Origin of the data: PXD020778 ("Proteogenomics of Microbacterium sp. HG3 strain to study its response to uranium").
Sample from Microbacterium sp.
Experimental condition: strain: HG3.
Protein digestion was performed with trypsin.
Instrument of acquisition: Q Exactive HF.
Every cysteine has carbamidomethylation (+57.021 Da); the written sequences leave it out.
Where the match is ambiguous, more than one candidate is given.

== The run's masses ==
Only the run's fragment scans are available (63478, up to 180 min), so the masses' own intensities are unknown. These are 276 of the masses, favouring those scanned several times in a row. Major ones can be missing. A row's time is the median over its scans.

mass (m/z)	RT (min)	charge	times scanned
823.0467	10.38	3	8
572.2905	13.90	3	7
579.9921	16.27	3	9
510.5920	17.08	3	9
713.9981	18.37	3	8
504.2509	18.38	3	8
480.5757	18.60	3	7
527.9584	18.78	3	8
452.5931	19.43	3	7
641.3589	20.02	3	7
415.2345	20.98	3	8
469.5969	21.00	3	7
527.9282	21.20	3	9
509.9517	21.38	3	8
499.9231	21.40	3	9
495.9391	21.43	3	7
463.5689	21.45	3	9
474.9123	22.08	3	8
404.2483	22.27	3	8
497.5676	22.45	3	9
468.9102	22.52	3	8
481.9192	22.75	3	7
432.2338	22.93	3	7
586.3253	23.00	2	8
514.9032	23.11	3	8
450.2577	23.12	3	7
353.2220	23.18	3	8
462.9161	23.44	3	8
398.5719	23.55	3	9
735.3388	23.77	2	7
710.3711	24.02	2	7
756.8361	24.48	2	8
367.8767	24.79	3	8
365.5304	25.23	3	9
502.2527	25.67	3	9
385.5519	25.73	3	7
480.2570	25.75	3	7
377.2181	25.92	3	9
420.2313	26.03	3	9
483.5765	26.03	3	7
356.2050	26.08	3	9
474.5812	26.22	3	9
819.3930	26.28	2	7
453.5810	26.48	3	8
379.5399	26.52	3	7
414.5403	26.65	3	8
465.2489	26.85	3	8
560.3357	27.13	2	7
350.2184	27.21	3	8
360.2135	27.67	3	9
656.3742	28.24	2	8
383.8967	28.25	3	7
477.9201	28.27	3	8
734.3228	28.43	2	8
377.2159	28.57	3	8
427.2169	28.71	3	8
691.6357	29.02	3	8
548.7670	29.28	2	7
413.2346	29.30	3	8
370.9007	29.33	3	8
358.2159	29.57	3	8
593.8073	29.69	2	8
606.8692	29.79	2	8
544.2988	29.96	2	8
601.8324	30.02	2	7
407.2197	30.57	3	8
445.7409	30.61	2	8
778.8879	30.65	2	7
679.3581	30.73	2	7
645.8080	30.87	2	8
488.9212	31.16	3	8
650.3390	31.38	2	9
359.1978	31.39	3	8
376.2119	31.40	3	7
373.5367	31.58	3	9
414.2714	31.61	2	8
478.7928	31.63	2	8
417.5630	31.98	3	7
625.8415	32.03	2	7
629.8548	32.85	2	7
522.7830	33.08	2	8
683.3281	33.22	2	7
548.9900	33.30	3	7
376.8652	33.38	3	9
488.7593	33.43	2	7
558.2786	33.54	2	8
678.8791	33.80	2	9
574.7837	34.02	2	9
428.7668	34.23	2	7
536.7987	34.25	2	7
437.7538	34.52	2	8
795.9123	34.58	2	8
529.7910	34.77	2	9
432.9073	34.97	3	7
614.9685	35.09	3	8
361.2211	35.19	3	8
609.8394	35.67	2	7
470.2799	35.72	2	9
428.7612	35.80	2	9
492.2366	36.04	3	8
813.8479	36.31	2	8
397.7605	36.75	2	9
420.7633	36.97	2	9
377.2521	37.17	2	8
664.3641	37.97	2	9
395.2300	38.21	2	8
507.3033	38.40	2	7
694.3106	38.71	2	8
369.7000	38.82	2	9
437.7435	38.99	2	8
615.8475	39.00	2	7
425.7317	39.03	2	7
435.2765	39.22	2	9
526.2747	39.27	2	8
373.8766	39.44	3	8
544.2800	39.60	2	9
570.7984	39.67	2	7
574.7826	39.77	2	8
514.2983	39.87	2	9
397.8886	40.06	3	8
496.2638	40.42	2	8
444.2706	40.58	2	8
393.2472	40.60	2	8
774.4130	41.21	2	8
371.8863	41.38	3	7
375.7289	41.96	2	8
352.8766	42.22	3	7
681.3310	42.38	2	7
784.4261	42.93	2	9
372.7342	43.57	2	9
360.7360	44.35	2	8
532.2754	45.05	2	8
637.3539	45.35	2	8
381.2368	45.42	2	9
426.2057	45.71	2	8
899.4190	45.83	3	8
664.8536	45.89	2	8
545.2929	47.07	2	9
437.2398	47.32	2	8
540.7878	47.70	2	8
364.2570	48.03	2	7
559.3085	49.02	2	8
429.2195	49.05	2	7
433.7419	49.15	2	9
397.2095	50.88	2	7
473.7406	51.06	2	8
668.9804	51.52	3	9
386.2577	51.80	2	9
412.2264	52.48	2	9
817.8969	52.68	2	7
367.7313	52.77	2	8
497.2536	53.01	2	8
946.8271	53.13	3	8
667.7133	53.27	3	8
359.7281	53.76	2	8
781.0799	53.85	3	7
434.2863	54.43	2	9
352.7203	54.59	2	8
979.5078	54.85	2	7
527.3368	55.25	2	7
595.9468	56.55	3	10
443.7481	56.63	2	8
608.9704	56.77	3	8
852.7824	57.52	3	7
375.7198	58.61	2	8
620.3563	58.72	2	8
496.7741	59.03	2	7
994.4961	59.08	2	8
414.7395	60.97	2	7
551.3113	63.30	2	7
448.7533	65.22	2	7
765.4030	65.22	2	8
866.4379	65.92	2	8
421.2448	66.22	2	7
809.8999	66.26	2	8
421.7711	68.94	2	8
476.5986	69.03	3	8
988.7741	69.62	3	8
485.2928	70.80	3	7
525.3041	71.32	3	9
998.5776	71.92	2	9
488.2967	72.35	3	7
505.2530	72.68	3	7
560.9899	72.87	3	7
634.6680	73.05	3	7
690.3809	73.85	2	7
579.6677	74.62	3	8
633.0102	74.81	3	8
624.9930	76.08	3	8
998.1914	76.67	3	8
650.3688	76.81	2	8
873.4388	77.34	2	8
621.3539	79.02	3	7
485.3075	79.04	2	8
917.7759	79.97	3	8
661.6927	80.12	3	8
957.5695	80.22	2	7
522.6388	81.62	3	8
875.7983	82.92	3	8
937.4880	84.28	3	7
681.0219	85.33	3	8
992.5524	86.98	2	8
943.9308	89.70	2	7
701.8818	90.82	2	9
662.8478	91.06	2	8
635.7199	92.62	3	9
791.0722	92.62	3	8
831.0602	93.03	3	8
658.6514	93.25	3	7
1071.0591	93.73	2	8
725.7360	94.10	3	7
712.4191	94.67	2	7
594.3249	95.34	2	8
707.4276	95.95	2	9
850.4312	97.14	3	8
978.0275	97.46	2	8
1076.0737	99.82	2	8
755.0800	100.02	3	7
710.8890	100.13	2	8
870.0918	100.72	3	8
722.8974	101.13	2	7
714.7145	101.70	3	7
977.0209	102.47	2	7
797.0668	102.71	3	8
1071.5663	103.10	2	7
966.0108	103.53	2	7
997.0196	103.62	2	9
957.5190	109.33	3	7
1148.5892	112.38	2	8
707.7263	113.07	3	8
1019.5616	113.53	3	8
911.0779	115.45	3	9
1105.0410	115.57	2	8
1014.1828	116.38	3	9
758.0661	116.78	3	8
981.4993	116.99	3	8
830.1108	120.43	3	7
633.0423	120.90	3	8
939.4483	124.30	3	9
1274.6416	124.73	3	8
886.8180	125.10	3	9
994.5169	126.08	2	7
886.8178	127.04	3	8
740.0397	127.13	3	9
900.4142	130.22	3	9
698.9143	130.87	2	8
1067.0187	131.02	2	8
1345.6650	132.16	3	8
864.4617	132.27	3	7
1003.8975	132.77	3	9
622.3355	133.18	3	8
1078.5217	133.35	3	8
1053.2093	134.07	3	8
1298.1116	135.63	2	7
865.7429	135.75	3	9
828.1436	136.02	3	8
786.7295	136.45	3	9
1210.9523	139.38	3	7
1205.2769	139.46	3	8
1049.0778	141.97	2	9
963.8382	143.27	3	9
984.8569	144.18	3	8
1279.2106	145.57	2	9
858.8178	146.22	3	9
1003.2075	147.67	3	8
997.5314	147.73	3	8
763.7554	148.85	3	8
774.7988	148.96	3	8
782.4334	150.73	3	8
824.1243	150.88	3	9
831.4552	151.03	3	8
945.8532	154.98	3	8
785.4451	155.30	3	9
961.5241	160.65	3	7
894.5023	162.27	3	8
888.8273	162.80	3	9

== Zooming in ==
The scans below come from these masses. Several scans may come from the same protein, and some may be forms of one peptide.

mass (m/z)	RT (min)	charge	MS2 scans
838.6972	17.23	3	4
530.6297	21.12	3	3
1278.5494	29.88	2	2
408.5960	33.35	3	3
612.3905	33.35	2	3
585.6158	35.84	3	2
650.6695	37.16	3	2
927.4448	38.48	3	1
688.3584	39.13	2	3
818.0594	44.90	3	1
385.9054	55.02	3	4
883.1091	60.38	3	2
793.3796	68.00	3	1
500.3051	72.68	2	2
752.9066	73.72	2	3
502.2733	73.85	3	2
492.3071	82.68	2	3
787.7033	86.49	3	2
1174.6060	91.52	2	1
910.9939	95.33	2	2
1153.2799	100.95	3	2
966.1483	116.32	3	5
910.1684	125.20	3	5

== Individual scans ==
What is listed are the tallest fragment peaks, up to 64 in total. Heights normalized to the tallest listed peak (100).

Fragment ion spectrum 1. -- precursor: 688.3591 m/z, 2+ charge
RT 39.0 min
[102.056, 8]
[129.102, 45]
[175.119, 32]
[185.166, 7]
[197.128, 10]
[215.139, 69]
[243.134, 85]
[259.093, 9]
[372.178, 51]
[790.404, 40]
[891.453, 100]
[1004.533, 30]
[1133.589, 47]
Best candidate: IEEITGTINTER (fairly confident, 90%)
Assignments: imm. E (102.06), y1 (175.12), a2 (215.14), b2 (243.13), internal EE (259.09), b3 (372.18), y7 (790.40), y8 (891.45), y9 (1004.53), y10 (1133.59)

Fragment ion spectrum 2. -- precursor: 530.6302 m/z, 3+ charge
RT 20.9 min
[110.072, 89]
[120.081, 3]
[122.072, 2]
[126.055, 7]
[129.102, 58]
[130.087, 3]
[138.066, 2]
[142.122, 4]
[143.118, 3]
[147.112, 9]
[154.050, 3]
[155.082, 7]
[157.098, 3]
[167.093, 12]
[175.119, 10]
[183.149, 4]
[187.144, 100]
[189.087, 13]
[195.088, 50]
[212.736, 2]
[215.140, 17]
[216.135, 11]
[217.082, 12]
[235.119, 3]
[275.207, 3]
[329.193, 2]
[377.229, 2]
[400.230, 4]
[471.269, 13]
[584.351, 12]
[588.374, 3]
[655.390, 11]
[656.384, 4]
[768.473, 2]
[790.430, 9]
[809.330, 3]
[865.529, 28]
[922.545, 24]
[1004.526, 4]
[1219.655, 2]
Best candidate: TLGVSKDVSDAELKK (confident, 99%)
Assignments: y1-18 (129.10), y1-17 (130.09), y1 (147.11), a2 (187.14), b2 (215.14), y2 (275.21), y5 (588.37), y7 (790.43), y9 (1004.53), y11 (1219.66)

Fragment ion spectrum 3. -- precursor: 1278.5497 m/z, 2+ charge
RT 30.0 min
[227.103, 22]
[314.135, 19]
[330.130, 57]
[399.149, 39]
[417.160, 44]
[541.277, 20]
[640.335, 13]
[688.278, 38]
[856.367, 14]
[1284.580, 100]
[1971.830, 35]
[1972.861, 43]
Best candidate: [Acetyl]-TDASPAPESASTDPSTDEDVHEQK (fairly confident, 90%)
Assignments: internal PE (227.10), internal PES (314.14), b3 (330.13), b4-18 (399.15), b4 (417.16), y4 (541.28), y5 (640.34), y11 (1284.58), y18 (1971.83)

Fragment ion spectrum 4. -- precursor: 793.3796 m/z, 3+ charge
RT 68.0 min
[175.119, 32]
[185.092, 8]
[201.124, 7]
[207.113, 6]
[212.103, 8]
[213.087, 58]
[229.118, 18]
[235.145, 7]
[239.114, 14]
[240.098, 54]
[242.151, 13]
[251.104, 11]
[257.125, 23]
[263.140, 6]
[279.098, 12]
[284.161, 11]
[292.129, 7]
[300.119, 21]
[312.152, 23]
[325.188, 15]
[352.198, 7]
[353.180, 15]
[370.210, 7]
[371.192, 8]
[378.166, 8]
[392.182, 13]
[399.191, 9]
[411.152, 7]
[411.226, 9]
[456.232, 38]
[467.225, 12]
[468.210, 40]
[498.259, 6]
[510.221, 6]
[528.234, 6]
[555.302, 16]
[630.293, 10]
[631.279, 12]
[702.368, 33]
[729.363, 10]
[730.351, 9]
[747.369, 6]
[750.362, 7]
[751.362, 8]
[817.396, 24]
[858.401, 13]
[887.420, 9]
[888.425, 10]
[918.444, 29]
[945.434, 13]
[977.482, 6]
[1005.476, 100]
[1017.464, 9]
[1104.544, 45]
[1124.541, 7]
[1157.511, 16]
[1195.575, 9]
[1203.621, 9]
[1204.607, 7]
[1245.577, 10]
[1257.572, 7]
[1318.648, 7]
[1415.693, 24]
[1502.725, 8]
Best candidate: QQIDYVESPDVVSTDFVGSHR (confident, 99%)
Assignments: y1 (175.12), internal SP (185.09), internal ID-28 (201.12), internal PD (213.09), internal ID (229.12), internal YV-28 (235.15), b2-18 (239.11), b2-17 (240.10), internal QI (242.15), internal DY-28 (251.10), b2 (257.13), internal YV (263.14), internal DY (279.10), internal SPD (300.12), b3-18 (352.20), b3-17 (353.18), b3 (370.21), internal DYV (378.17), internal IDY (392.18), internal SPDV (399.19), internal PDVV (411.23), y4 (456.23), b4-18 (467.23), b4-17 (468.21), internal PDVVS (498.26), y5 (555.30), b5-18 (630.29), b5-17 (631.28), y6 (702.37), b6-18 (729.36), b6 (747.37), y7 (817.40), b7-18 (858.40), y8 (918.44), b8-18 (945.43), y9 (1005.48), y10 (1104.54), b10-18 (1157.51), y11 (1203.62), b11-17 (1257.57), y12 (1318.65), y13 (1415.69), y14 (1502.73)

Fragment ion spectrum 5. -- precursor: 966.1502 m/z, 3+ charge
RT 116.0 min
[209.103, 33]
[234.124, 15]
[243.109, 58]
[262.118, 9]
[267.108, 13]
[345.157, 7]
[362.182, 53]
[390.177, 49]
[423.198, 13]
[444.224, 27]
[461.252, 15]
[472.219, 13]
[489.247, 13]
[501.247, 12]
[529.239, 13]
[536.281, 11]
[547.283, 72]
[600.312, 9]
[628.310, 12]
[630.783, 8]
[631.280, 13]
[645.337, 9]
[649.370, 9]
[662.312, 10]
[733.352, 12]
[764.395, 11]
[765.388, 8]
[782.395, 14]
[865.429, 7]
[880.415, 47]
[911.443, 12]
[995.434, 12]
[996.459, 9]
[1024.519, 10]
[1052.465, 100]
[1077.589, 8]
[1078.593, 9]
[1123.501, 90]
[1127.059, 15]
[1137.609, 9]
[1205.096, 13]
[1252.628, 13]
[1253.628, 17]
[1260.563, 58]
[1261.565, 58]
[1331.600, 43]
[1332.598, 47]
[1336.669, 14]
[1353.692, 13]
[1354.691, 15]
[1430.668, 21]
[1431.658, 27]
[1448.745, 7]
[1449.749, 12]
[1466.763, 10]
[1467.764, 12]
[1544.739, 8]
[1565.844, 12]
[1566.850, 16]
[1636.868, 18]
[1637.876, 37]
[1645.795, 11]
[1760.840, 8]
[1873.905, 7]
Best candidate: GANFVGVHELLDTIVAHAGDFADTAAER (confident, 99%)
Assignments: internal AH (209.10), internal NF-28 (234.12), b3 (243.11), internal NF (262.12), internal HE (267.11), a4 (362.18), b4 (390.18), internal GVHE (423.20), a5 (461.25), b5-17 (472.22), b5 (489.25), b6-17 (529.24), y5 (547.28), b7-17 (628.31), y12^2 (630.78), b7 (645.34), y6 (662.31), y7 (733.35), b8 (782.40), y8 (880.42), b9 (911.44), y9 (995.43), b10 (1024.52), y10 (1052.47), y11 (1123.50), b11 (1137.61), b12 (1252.63), b12 13C (1253.63), y12 (1260.56), y12 13C (1261.57), y13 (1331.60), y13 13C (1332.60), b13-17 (1336.67), b13 (1353.69), b13 13C (1354.69), y14 (1430.67), b14-18 (1448.75), b14-17 (1449.75), b14 (1466.76), b14 13C (1467.76), b15 (1565.84), b15 13C (1566.85), b16 (1636.87)

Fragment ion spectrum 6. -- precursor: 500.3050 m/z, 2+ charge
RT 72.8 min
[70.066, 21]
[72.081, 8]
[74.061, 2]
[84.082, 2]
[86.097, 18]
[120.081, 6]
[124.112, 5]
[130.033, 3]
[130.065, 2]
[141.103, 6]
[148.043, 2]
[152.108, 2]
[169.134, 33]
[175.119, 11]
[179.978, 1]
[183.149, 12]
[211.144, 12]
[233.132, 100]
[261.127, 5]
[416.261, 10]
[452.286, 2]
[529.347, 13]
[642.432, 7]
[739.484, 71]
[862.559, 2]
Best candidate: M[Oxidation]IPLIGALR (confident, 99%)
Assignments: imm. P (70.07), imm. L/I (86.10), y1 (175.12), internal IP-28 (183.15), internal IP (211.14), a2 (233.13), b2 (261.13), y4 (416.26), internal PLIGA (452.29), y5 (529.35), y6 (642.43), y7 (739.48)

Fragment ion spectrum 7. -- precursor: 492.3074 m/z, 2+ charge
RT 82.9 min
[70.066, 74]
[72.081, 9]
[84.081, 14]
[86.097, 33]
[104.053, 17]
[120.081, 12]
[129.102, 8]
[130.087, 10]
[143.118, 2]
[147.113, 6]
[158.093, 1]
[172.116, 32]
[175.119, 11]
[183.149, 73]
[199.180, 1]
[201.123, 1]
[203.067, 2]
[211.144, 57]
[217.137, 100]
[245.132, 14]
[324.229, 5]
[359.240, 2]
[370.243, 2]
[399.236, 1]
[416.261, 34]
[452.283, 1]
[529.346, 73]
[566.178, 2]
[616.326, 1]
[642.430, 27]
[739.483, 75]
Relative to scan 6, this peptide measures about 16.00 Da lighter. Shared peaks include scan 6's y1, y4, y5, y6 and y7. Shifted by that mass: that scan's b2 to 245.13.
Best candidate: MIPLIGALR (confident, 99%)
Assignments: imm. P (70.07), imm. L/I (86.10), imm. M (104.05), y1-17 (158.09), y1 (175.12), internal IP-28 (183.15), internal IP (211.14), a2 (217.14), b2 (245.13), internal IPL (324.23), y3 (359.24), y7^2 (370.24), y4-17 (399.24), y4 (416.26), y5 (529.35), y6 (642.43), y7 (739.48)

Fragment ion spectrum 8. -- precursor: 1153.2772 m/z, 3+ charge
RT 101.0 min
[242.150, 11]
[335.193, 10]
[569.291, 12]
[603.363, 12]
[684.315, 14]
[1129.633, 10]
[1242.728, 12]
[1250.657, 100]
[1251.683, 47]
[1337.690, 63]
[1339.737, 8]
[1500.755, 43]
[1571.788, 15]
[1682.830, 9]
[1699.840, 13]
Best candidate: AALPHLPAGSTIINTTSIQAYSPSGILVDYASTK (fairly confident, 90%)
Assignments: internal IQ (242.15), y3 (335.19), y5 (569.29), b6 (603.36), y6 (684.32), b12 (1129.63), b13 (1242.73), y12 (1250.66), y13 (1337.69), b14-17 (1339.74), y14 (1500.76), y15 (1571.79), y16-17 (1682.83), y16 (1699.84)

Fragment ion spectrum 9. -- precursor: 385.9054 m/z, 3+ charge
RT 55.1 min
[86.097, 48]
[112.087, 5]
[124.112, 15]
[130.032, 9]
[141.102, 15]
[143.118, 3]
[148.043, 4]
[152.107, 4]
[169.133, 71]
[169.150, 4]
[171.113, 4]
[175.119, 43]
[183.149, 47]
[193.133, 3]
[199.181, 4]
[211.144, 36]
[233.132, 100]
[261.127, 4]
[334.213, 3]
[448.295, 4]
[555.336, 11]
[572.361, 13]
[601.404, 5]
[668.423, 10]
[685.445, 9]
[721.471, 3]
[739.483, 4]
Compared with scan 6, this peptide measures about 156.10 Da heavier. Shared peaks include that scan's b2 and y1. Shifted by that mass: that scan's y4 to 572.36 (y5 here), y5 to 685.45 (y6 here).
Best candidate: M[Oxidation]IPLIGALRR (fairly confident, 90%)
Assignments: imm. L/I (86.10), imm. R-17 (112.09), internal IG-28 (143.12), internal IG (171.11), y1 (175.12), internal IP-28 (183.15), internal IP (211.14), a2 (233.13), b2 (261.13), y8^2 (448.30), y5-17 (555.34), y5 (572.36), y6-17 (668.42), y6 (685.45)

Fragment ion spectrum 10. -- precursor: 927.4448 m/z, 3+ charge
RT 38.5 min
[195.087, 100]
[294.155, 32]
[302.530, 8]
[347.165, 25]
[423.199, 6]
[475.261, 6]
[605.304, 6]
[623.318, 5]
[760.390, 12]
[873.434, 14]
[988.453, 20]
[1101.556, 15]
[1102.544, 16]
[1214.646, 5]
Best candidate: GHVETVHSFTNDQNLIDNFHKGDR (fairly confident, 90%)
Assignments: b2 (195.09), b3 (294.16), y3 (347.17), b4 (423.20), y4 (475.26), b6-18 (605.30), b6 (623.32), y7 (873.43), y8 (988.45), y9 (1101.56), y10 (1214.65)

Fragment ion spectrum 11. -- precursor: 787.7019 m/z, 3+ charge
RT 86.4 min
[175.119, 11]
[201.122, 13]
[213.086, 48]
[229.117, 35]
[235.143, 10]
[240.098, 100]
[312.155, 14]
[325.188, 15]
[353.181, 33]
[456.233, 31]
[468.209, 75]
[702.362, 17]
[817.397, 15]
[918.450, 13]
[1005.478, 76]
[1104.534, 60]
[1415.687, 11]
Relative to scan 4, the neutral mass is about 17.03 Da lighter. Shared peaks include scan 4's y1, y4, y6, y7, y8, y9, y10 and y13. Shifted by that mass: scan 4's b2 to 240.10, b3 to 353.18.
Best candidate: [Gln->pyro-Glu]-QQIDYVESPDVVSTDFVGSHR (confident, 99%)
Assignments: y1 (175.12), internal ID-28 (201.12), internal PD (213.09), internal ID (229.12), b2 (240.10), internal PDV (312.16), a3 (325.19), b3 (353.18), y4 (456.23), b4 (468.21), y6 (702.36), y7 (817.40), y8 (918.45), y9 (1005.48), y10 (1104.53), y13 (1415.69)

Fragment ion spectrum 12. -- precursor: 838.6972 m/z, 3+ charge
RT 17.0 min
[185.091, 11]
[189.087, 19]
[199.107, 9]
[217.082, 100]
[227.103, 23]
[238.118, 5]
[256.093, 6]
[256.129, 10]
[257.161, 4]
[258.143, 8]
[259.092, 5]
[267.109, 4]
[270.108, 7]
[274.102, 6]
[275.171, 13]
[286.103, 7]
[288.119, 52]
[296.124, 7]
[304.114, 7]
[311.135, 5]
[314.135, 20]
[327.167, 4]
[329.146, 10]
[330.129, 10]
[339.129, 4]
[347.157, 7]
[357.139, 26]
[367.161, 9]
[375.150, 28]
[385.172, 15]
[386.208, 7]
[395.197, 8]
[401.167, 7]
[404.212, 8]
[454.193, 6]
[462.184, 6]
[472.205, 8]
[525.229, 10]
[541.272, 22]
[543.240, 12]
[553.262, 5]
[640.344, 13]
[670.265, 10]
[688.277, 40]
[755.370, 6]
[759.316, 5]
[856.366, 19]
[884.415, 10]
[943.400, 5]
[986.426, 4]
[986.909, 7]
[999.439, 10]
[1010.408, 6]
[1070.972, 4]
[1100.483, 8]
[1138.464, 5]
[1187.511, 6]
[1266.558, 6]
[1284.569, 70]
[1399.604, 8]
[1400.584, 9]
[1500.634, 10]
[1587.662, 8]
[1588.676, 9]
Against scan 3, this peptide measures about 42.02 Da lighter. The peaks in common include that scan's y4, y5 and y11. Shifted by that mass: that scan's b3 to 288.12, b4 to 375.15.
Best candidate: TDASPAPESASTDPSTDEDVHEQK (confident, 99%)
Assignments: internal SP (185.09), a2 (189.09), internal PE-28 (199.11), b2 (217.08), internal PE (227.10), internal ASP-18 (238.12), internal DAS-18 (256.09), internal ASP (256.13), y2-18 (257.16), y2-17 (258.14), internal HE (267.11), b3-18 (270.11), internal DAS (274.10), y2 (275.17), internal STD-18 (286.10), b3 (288.12), internal PES-18 (296.12), internal STD (304.11), internal PES (314.14), internal ASPA (327.17), a4 (347.16), b4-18 (357.14), b4 (375.15), internal APES (385.17), y3-18 (386.21), internal STDP (401.17), y3 (404.21), b5-18 (454.19), b5 (472.21), b6-18 (525.23), y4 (541.27), b6 (543.24), internal PAPESA (553.26), y5 (640.34), y6 (755.37), b9 (856.37), y7 (884.42), y18^2 (986.43), y8 (999.44), y9 (1100.48), y10 (1187.51), y11-18 (1266.56), y11 (1284.57), y12 (1399.60), y13 (1500.63), y14 (1587.66), y14 13C (1588.68)

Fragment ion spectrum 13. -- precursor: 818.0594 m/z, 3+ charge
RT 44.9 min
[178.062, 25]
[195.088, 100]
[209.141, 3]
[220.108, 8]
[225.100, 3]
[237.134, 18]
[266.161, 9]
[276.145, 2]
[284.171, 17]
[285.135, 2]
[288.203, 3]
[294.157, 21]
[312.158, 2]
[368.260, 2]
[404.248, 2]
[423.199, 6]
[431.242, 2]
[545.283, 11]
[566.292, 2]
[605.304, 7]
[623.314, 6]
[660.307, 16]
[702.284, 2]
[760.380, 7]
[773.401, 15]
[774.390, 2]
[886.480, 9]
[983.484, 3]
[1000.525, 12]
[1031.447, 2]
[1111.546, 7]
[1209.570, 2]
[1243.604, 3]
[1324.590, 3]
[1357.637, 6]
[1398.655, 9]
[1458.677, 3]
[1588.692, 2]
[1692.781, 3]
Compared with scan 10, this peptide measures about 328.16 Da lighter. Recurring here: scan 10's b2, b3, b4 and b6. Moved by the same mass: that scan's y7 to 545.28 (y4 here), y8 to 660.31 (y5 here), y9 to 773.40 (y6 here), y10 to 886.48 (y7 here).
Best candidate: GHVETVHSFTNDQNLIDNFHK (confident, 99%)
Assignments: b2 (195.09), internal HV-28 (209.14), internal HS (225.10), internal HV (237.13), a3 (266.16), b3-18 (276.15), y2 (284.17), internal FH (285.14), b3 (294.16), b6^2 (312.16), b4 (423.20), y3 (431.24), y4 (545.28), b6-18 (605.30), b6 (623.31), y5 (660.31), b7 (760.38), y6 (773.40), y7 (886.48), y8-17 (983.48), y8 (1000.53), y9-17 (1111.55), b11 (1209.57), y10 (1243.60), b12 (1324.59), y11 (1357.64), y12 (1458.68), y14 (1692.78)

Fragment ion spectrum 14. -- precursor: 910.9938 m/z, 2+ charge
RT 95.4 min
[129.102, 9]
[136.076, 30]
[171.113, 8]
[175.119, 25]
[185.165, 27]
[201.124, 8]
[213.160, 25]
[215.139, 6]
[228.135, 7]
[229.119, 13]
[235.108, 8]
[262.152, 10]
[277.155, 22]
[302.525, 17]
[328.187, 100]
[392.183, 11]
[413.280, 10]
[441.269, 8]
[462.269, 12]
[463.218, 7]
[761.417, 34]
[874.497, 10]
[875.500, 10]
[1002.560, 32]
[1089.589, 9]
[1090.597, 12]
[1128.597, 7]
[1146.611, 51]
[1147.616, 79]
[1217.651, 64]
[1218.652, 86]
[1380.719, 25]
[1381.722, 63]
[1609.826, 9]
Best candidate: VLDLYAGSGALGLESLSR (confident, 99%)
Assignments: imm. Y (136.08), internal LG (171.11), y1 (175.12), a2 (185.17), internal SL (201.12), b2 (213.16), internal LD (229.12), internal YA (235.11), y2 (262.15), internal LY (277.16), b3 (328.19), internal DLY (392.18), b4 (441.27), y4 (462.27), internal DLYA (463.22), y7 (761.42), y8 (874.50), y8 13C (875.50), y10 (1002.56), y11 (1089.59), y12-18 (1128.60), y12 (1146.61), y13 (1217.65), y13 13C (1218.65), y14 (1380.72)

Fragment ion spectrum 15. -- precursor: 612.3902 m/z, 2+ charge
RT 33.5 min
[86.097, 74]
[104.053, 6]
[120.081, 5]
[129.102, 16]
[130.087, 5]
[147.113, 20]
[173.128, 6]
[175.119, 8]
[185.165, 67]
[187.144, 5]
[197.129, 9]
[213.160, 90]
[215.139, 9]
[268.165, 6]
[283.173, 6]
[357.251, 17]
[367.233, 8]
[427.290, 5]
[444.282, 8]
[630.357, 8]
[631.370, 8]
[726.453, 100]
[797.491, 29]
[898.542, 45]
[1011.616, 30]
Best candidate: VLLTAPGKSPLK (confident, 99%)
Assignments: imm. L/I (86.10), y1-18 (129.10), y1-17 (130.09), y1 (147.11), a2 (185.17), internal LT-28 (187.14), internal LT-18 (197.13), b2 (213.16), internal LT (215.14), y3 (357.25), b4 (427.29), y4 (444.28), y7 (726.45), y8 (797.49), y9 (898.54), y10 (1011.62)

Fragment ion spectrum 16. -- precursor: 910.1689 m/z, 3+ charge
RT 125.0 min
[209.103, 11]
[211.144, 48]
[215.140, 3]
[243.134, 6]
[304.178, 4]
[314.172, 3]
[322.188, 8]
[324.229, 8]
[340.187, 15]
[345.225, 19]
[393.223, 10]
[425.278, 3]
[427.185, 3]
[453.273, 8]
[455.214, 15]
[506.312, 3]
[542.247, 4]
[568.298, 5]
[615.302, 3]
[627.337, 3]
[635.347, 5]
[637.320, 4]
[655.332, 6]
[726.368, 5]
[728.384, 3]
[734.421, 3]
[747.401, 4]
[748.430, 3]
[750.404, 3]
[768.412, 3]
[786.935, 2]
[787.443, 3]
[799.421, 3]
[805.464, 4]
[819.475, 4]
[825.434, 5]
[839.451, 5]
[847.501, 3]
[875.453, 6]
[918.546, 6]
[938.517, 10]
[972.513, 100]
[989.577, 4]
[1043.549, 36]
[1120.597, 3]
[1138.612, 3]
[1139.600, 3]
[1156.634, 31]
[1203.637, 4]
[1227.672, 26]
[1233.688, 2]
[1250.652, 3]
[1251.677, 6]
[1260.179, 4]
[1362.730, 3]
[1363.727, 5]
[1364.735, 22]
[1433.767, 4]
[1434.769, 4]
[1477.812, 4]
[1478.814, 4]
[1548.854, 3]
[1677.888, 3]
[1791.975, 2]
Best candidate: LPIEDSLAVLEAIHALAPGASSLDVAR (confident, 99%)
Assignments: internal HA (209.10), b2 (211.14), internal IE-28 (215.14), internal IE (243.13), internal LEA (314.17), internal AIH (322.19), b3 (324.23), internal PIE (340.19), y3 (345.23), internal AIHA (393.22), a4 (425.28), b4 (453.27), internal PIED (455.21), internal PIEDS (542.25), b5 (568.30), a6 (627.34), b6-18 (637.32), b6 (655.33), y7 (747.40), b7-18 (750.40), b7 (768.41), b15^2 (786.94), b15^2 13C (787.44), b8 (839.45), y9 (875.45), b9 (938.52), y10 (972.51), y11 (1043.55), y23^2 (1138.61), y12-17 (1139.60), y12 (1156.63), y13 (1227.67), b12 (1251.68), y14 (1364.74), y15 (1477.81), y15 13C (1478.81), y16 (1548.85), y17 (1677.89)

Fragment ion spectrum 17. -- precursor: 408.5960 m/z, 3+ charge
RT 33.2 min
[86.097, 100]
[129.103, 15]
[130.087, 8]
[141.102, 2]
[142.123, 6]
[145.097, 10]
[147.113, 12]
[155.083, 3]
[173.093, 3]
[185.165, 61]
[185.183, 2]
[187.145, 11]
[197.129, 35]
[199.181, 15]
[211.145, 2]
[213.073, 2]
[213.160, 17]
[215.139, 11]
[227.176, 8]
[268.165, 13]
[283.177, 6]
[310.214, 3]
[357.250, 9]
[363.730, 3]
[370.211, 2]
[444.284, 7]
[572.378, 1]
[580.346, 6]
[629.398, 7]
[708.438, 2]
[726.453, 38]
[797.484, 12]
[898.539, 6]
The same neutral mass as scan 15, at another charge and at about the same time. Recurring here: scan 15's b2, y1, y3, y4, y7, y8 and y9.
Best candidate: VLLTAPGKSPLK (confident, 99%)
Assignments: imm. L/I (86.10), y1-18 (129.10), y1-17 (130.09), internal TA-28 (145.10), y1 (147.11), internal PG (155.08), internal TA (173.09), a2 (185.17), internal LT-28 (187.15), internal LT-18 (197.13), internal LL-28 (199.18), internal PL (211.15), b2 (213.16), internal LT (215.14), internal LL (227.18), internal PGK (283.18), y3 (357.25), y7^2 (363.73), internal PGKS (370.21), y4 (444.28), y5 (572.38), internal PGKSPL (580.35), y6 (629.40), y7-18 (708.44), y7 (726.45), y8 (797.48), y9 (898.54)

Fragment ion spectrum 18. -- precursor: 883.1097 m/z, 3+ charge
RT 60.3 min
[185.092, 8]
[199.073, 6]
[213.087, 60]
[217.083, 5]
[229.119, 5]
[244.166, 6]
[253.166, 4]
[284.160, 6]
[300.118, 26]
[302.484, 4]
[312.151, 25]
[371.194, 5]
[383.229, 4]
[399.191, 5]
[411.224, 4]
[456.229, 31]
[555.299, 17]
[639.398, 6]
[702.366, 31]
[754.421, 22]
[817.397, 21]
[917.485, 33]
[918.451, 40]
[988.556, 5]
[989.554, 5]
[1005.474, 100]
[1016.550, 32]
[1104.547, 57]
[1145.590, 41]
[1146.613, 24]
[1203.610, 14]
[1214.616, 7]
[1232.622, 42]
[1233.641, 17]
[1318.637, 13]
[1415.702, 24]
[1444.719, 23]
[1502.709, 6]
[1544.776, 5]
Against scan 4, the neutral mass is about 269.19 Da heavier. Shared peaks include that scan's y7, y8, y9, y10, y11, y12, y13 and y14. Moved by the same mass: scan 4's b3 to 639.40 (b5 here), b6 to 1016.55 (b8 here).
Best candidate: LRQQIDYVESPDVVSTDFVGSHR (confident, 99%)
Assignments: internal SP (185.09), internal ES-18 (199.07), internal PD (213.09), internal ES (217.08), internal ID (229.12), b2-17 (253.17), internal SPD (300.12), internal PDVV (411.22), y4 (456.23), y5 (555.30), b5 (639.40), y6 (702.37), b6 (754.42), y7 (817.40), b7 (917.49), y8 (918.45), a8 (988.56), a8 13C (989.55), y9 (1005.47), b8 (1016.55), y10 (1104.55), b9 (1145.59), y11 (1203.61), b10-18 (1214.62), b10 (1232.62), y12 (1318.64), y13 (1415.70), b12 (1444.72), y14 (1502.71)

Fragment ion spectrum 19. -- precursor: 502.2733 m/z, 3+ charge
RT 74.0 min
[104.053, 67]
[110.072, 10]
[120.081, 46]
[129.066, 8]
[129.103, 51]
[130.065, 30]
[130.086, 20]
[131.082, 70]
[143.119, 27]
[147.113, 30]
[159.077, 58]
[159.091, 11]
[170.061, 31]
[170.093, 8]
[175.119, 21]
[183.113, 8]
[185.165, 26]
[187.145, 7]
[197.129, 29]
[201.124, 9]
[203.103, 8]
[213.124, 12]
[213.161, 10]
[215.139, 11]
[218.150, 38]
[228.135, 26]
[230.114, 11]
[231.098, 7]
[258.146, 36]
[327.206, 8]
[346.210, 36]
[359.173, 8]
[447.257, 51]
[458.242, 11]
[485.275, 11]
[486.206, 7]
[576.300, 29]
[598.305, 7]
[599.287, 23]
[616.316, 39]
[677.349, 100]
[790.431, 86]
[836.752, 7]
Best candidate: SAVLNMVITETGAAK (confident, 99%)
Assignments: imm. M (104.05), internal GA (129.07), y1-18 (129.10), y1-17 (130.09), a2 (131.08), y1 (147.11), b2 (159.08), internal VL-28 (185.17), internal IT-28 (187.15), internal IT-18 (197.13), y2-17 (201.12), internal TE-28 (203.10), internal VL (213.16), internal IT (215.14), y2 (218.15), internal LN (228.14), internal TGA (230.11), internal TE (231.10), b3 (258.15), internal VLN (327.21), y4 (346.21), internal LNM (359.17), y5 (447.26), internal VLNM (458.24), b5 (485.28), y6 (576.30), b6-18 (598.31), b6-17 (599.29), b6 (616.32), y7 (677.35), y8 (790.43)

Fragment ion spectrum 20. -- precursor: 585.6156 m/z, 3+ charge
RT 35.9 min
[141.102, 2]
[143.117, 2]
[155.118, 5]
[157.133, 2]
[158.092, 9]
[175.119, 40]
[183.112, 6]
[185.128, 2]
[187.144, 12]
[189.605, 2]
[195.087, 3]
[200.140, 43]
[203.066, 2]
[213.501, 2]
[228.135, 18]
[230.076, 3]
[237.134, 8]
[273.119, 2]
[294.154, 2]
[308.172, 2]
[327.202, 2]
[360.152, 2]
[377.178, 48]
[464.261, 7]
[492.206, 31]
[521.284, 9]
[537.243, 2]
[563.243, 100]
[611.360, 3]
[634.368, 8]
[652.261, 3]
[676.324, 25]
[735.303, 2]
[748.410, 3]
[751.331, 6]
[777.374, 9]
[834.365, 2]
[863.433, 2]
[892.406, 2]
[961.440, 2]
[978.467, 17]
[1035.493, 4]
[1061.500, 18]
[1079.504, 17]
Best candidate: NIVHGINDDTIADSDR (confident, 99%)
Assignments: internal IA-28 (157.13), y1-17 (158.09), y1 (175.12), internal IA (185.13), internal HG (195.09), a2 (200.14), internal DS (203.07), b2 (228.14), internal ND (230.08), internal VH (237.13), y2-17 (273.12), internal VHG (294.15), internal HGI (308.17), b3 (327.20), y3-17 (360.15), y3 (377.18), b4 (464.26), y4 (492.21), b5 (521.28), y5 (563.24), b6 (634.37), y6 (676.32), b7 (748.41), y7 (777.37), b8 (863.43), y8 (892.41), b9-17 (961.44), b9 (978.47), b10-18 (1061.50), b10 (1079.50)

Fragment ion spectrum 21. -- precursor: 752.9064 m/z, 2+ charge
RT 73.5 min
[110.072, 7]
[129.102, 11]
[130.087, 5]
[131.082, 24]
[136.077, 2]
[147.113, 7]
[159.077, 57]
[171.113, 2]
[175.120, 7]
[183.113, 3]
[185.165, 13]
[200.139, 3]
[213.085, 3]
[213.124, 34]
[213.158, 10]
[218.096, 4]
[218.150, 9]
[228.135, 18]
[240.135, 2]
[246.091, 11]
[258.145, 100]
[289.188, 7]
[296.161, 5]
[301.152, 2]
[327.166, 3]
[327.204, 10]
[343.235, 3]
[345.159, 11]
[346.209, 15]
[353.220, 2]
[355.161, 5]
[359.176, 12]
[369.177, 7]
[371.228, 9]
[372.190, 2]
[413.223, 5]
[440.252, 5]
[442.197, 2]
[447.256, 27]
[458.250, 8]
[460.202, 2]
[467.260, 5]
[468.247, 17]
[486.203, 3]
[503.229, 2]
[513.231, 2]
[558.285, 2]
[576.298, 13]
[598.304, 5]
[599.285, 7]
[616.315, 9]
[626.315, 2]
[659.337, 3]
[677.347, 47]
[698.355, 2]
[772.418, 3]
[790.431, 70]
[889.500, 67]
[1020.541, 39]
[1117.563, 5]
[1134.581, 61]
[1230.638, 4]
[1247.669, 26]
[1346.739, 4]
The same neutral mass as scan 19, in a different charge state and at about the same time. Recurring here: that scan's b6, y1, y2, y4, y5, y6, y7 and y8.
Best candidate: SAVLNMVITETGAAK (confident, 99%)
Assignments: y1-18 (129.10), y1-17 (130.09), a2 (131.08), y1 (147.11), b2 (159.08), internal AV (171.11), internal VL-28 (185.17), y2-18 (200.14), internal VL (213.16), internal NM-28 (218.10), y2 (218.15), internal LN (228.14), b3-18 (240.14), internal NM (246.09), b3 (258.15), y3 (289.19), internal TGAA (301.15), internal VLN (327.20), a4 (343.24), internal NMV (345.16), y4 (346.21), b4-18 (353.22), internal LNM (359.18), b4 (371.23), y5 (447.26), b5-18 (467.26), b5-17 (468.25), y6-18 (558.29), y6 (576.30), b6-18 (598.30), b6-17 (599.29), b6 (616.32), y7-18 (659.34), y7 (677.35), b7-17 (698.36), y8-18 (772.42), y8 (790.43), y9 (889.50), y10 (1020.54), y11-17 (1117.56), y11 (1134.58), y12-17 (1230.64), y12 (1247.67), y13 (1346.74)

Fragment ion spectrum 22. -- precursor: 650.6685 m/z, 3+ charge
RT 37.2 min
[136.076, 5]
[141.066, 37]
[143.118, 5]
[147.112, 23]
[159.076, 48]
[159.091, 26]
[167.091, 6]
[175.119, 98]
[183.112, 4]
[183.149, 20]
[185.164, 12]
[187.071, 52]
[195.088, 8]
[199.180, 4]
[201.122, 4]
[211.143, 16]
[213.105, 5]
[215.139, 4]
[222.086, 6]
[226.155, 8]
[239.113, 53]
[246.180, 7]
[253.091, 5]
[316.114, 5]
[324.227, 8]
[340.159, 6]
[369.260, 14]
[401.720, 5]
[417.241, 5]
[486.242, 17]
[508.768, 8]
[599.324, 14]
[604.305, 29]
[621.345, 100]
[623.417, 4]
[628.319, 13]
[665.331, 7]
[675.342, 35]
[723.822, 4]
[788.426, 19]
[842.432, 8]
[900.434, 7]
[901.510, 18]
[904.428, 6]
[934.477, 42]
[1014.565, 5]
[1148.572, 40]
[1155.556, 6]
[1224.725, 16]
Best candidate: VLRHDPTDVDWLGRDR (fairly confident, 90%)
Assignments: imm. W (159.09), y1 (175.12), a2 (185.16), internal HD (253.09), b3 (369.26), y6^2 (401.72), y4-17 (486.24), y8^2 (508.77), y5-17 (599.32), b5 (621.35), y11^2 (665.33), y7-17 (900.43), b8 (934.48), b10 (1148.57)
Likely interfering peptide: THTTGKVPLLLIAGEKDR, 3+, precursor 650.38. Ions: b2 (239.11), b3 (340.16), y5 (604.31), y6 (675.34), y7 (788.43), y8 (901.51), y11 (1224.73)

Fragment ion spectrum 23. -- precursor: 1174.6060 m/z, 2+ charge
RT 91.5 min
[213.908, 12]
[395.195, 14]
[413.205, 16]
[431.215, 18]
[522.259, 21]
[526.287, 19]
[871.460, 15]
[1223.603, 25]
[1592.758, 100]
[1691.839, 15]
Best candidate: EISTIIVPNGTPGFTVEAPYDK (tentative, 60%)
Assignments: b4-18 (413.21), b4 (431.22), y4 (522.26), b5-18 (526.29), y11 (1223.60), y15 (1592.76), y16 (1691.84)

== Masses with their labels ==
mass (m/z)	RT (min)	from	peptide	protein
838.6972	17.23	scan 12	TDASPAPESASTDPSTDEDVHEQK	-
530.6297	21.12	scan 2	TLGVSKDVSDAELKK	-
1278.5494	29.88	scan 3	[Acetyl]-TDASPAPESASTDPSTDEDVHEQK	-
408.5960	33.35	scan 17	VLLTAPGKSPLK	Glyceraldehyde-3-phosphate dehydrogenase (A0ACD4B3L6)
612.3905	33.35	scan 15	VLLTAPGKSPLK	Glyceraldehyde-3-phosphate dehydrogenase (A0ACD4B3L6)
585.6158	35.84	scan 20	NIVHGINDDTIADSDR	Glyceraldehyde-3-phosphate dehydrogenase (A0ACD4B3L6)
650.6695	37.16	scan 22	VLRHDPTDVDWLGRDR	-
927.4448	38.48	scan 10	GHVETVHSFTNDQNLIDNFHKGDR	Glyceraldehyde-3-phosphate dehydrogenase (A0ACD4B3L6)
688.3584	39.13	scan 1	IEEITGTINTER	-
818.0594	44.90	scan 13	GHVETVHSFTNDQNLIDNFHK	Glyceraldehyde-3-phosphate dehydrogenase (A0ACD4B3L6)
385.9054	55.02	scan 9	M[Oxidation]IPLIGALRR	Glyceraldehyde-3-phosphate dehydrogenase (A0ACD4B3L6)
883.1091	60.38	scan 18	LRQQIDYVESPDVVSTDFVGSHR	Glyceraldehyde-3-phosphate dehydrogenase (A0ACD4B3L6)
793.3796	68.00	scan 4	QQIDYVESPDVVSTDFVGSHR	Glyceraldehyde-3-phosphate dehydrogenase (A0ACD4B3L6)
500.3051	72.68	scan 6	M[Oxidation]IPLIGALR	Glyceraldehyde-3-phosphate dehydrogenase (A0ACD4B3L6)
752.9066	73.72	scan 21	SAVLNMVITETGAAK	Glyceraldehyde-3-phosphate dehydrogenase (A0ACD4B3L6)
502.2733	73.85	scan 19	SAVLNMVITETGAAK	Glyceraldehyde-3-phosphate dehydrogenase (A0ACD4B3L6)
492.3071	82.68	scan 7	MIPLIGALR	Glyceraldehyde-3-phosphate dehydrogenase (A0ACD4B3L6)
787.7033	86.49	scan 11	[Gln->pyro-Glu]-QQIDYVESPDVVSTDFVGSHR	Glyceraldehyde-3-phosphate dehydrogenase (A0ACD4B3L6)
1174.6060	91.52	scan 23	EISTIIVPNGTPGFTVEAPYDK (uncertain)	Acyl-CoA dehydrogenase family protein (A0AAJ5VE78), if the peptide is right
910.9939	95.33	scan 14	VLDLYAGSGALGLESLSR	-
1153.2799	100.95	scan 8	AALPHLPAGSTIINTTSIQAYSPSGILVDYASTK	-
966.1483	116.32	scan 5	GANFVGVHELLDTIVAHAGDFADTAAER	-
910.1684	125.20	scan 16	LPIEDSLAVLEAIHALAPGASSLDVAR	Glyceraldehyde-3-phosphate dehydrogenase (A0ACD4B3L6)

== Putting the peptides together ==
- Scans 4, 6, 7, 9, 10, 11, 13, 15, 16, 17, 18, 19, 20 and 21: 10 peptides of Glyceraldehyde-3-phosphate dehydrogenase (NMQ05_12475, A0ACD4B3L6, Microbacterium maritypicum). These scans cover residues 21-30, 66-92, 251-278, 306-329, 333-347 and 403-425 of its 482 residues.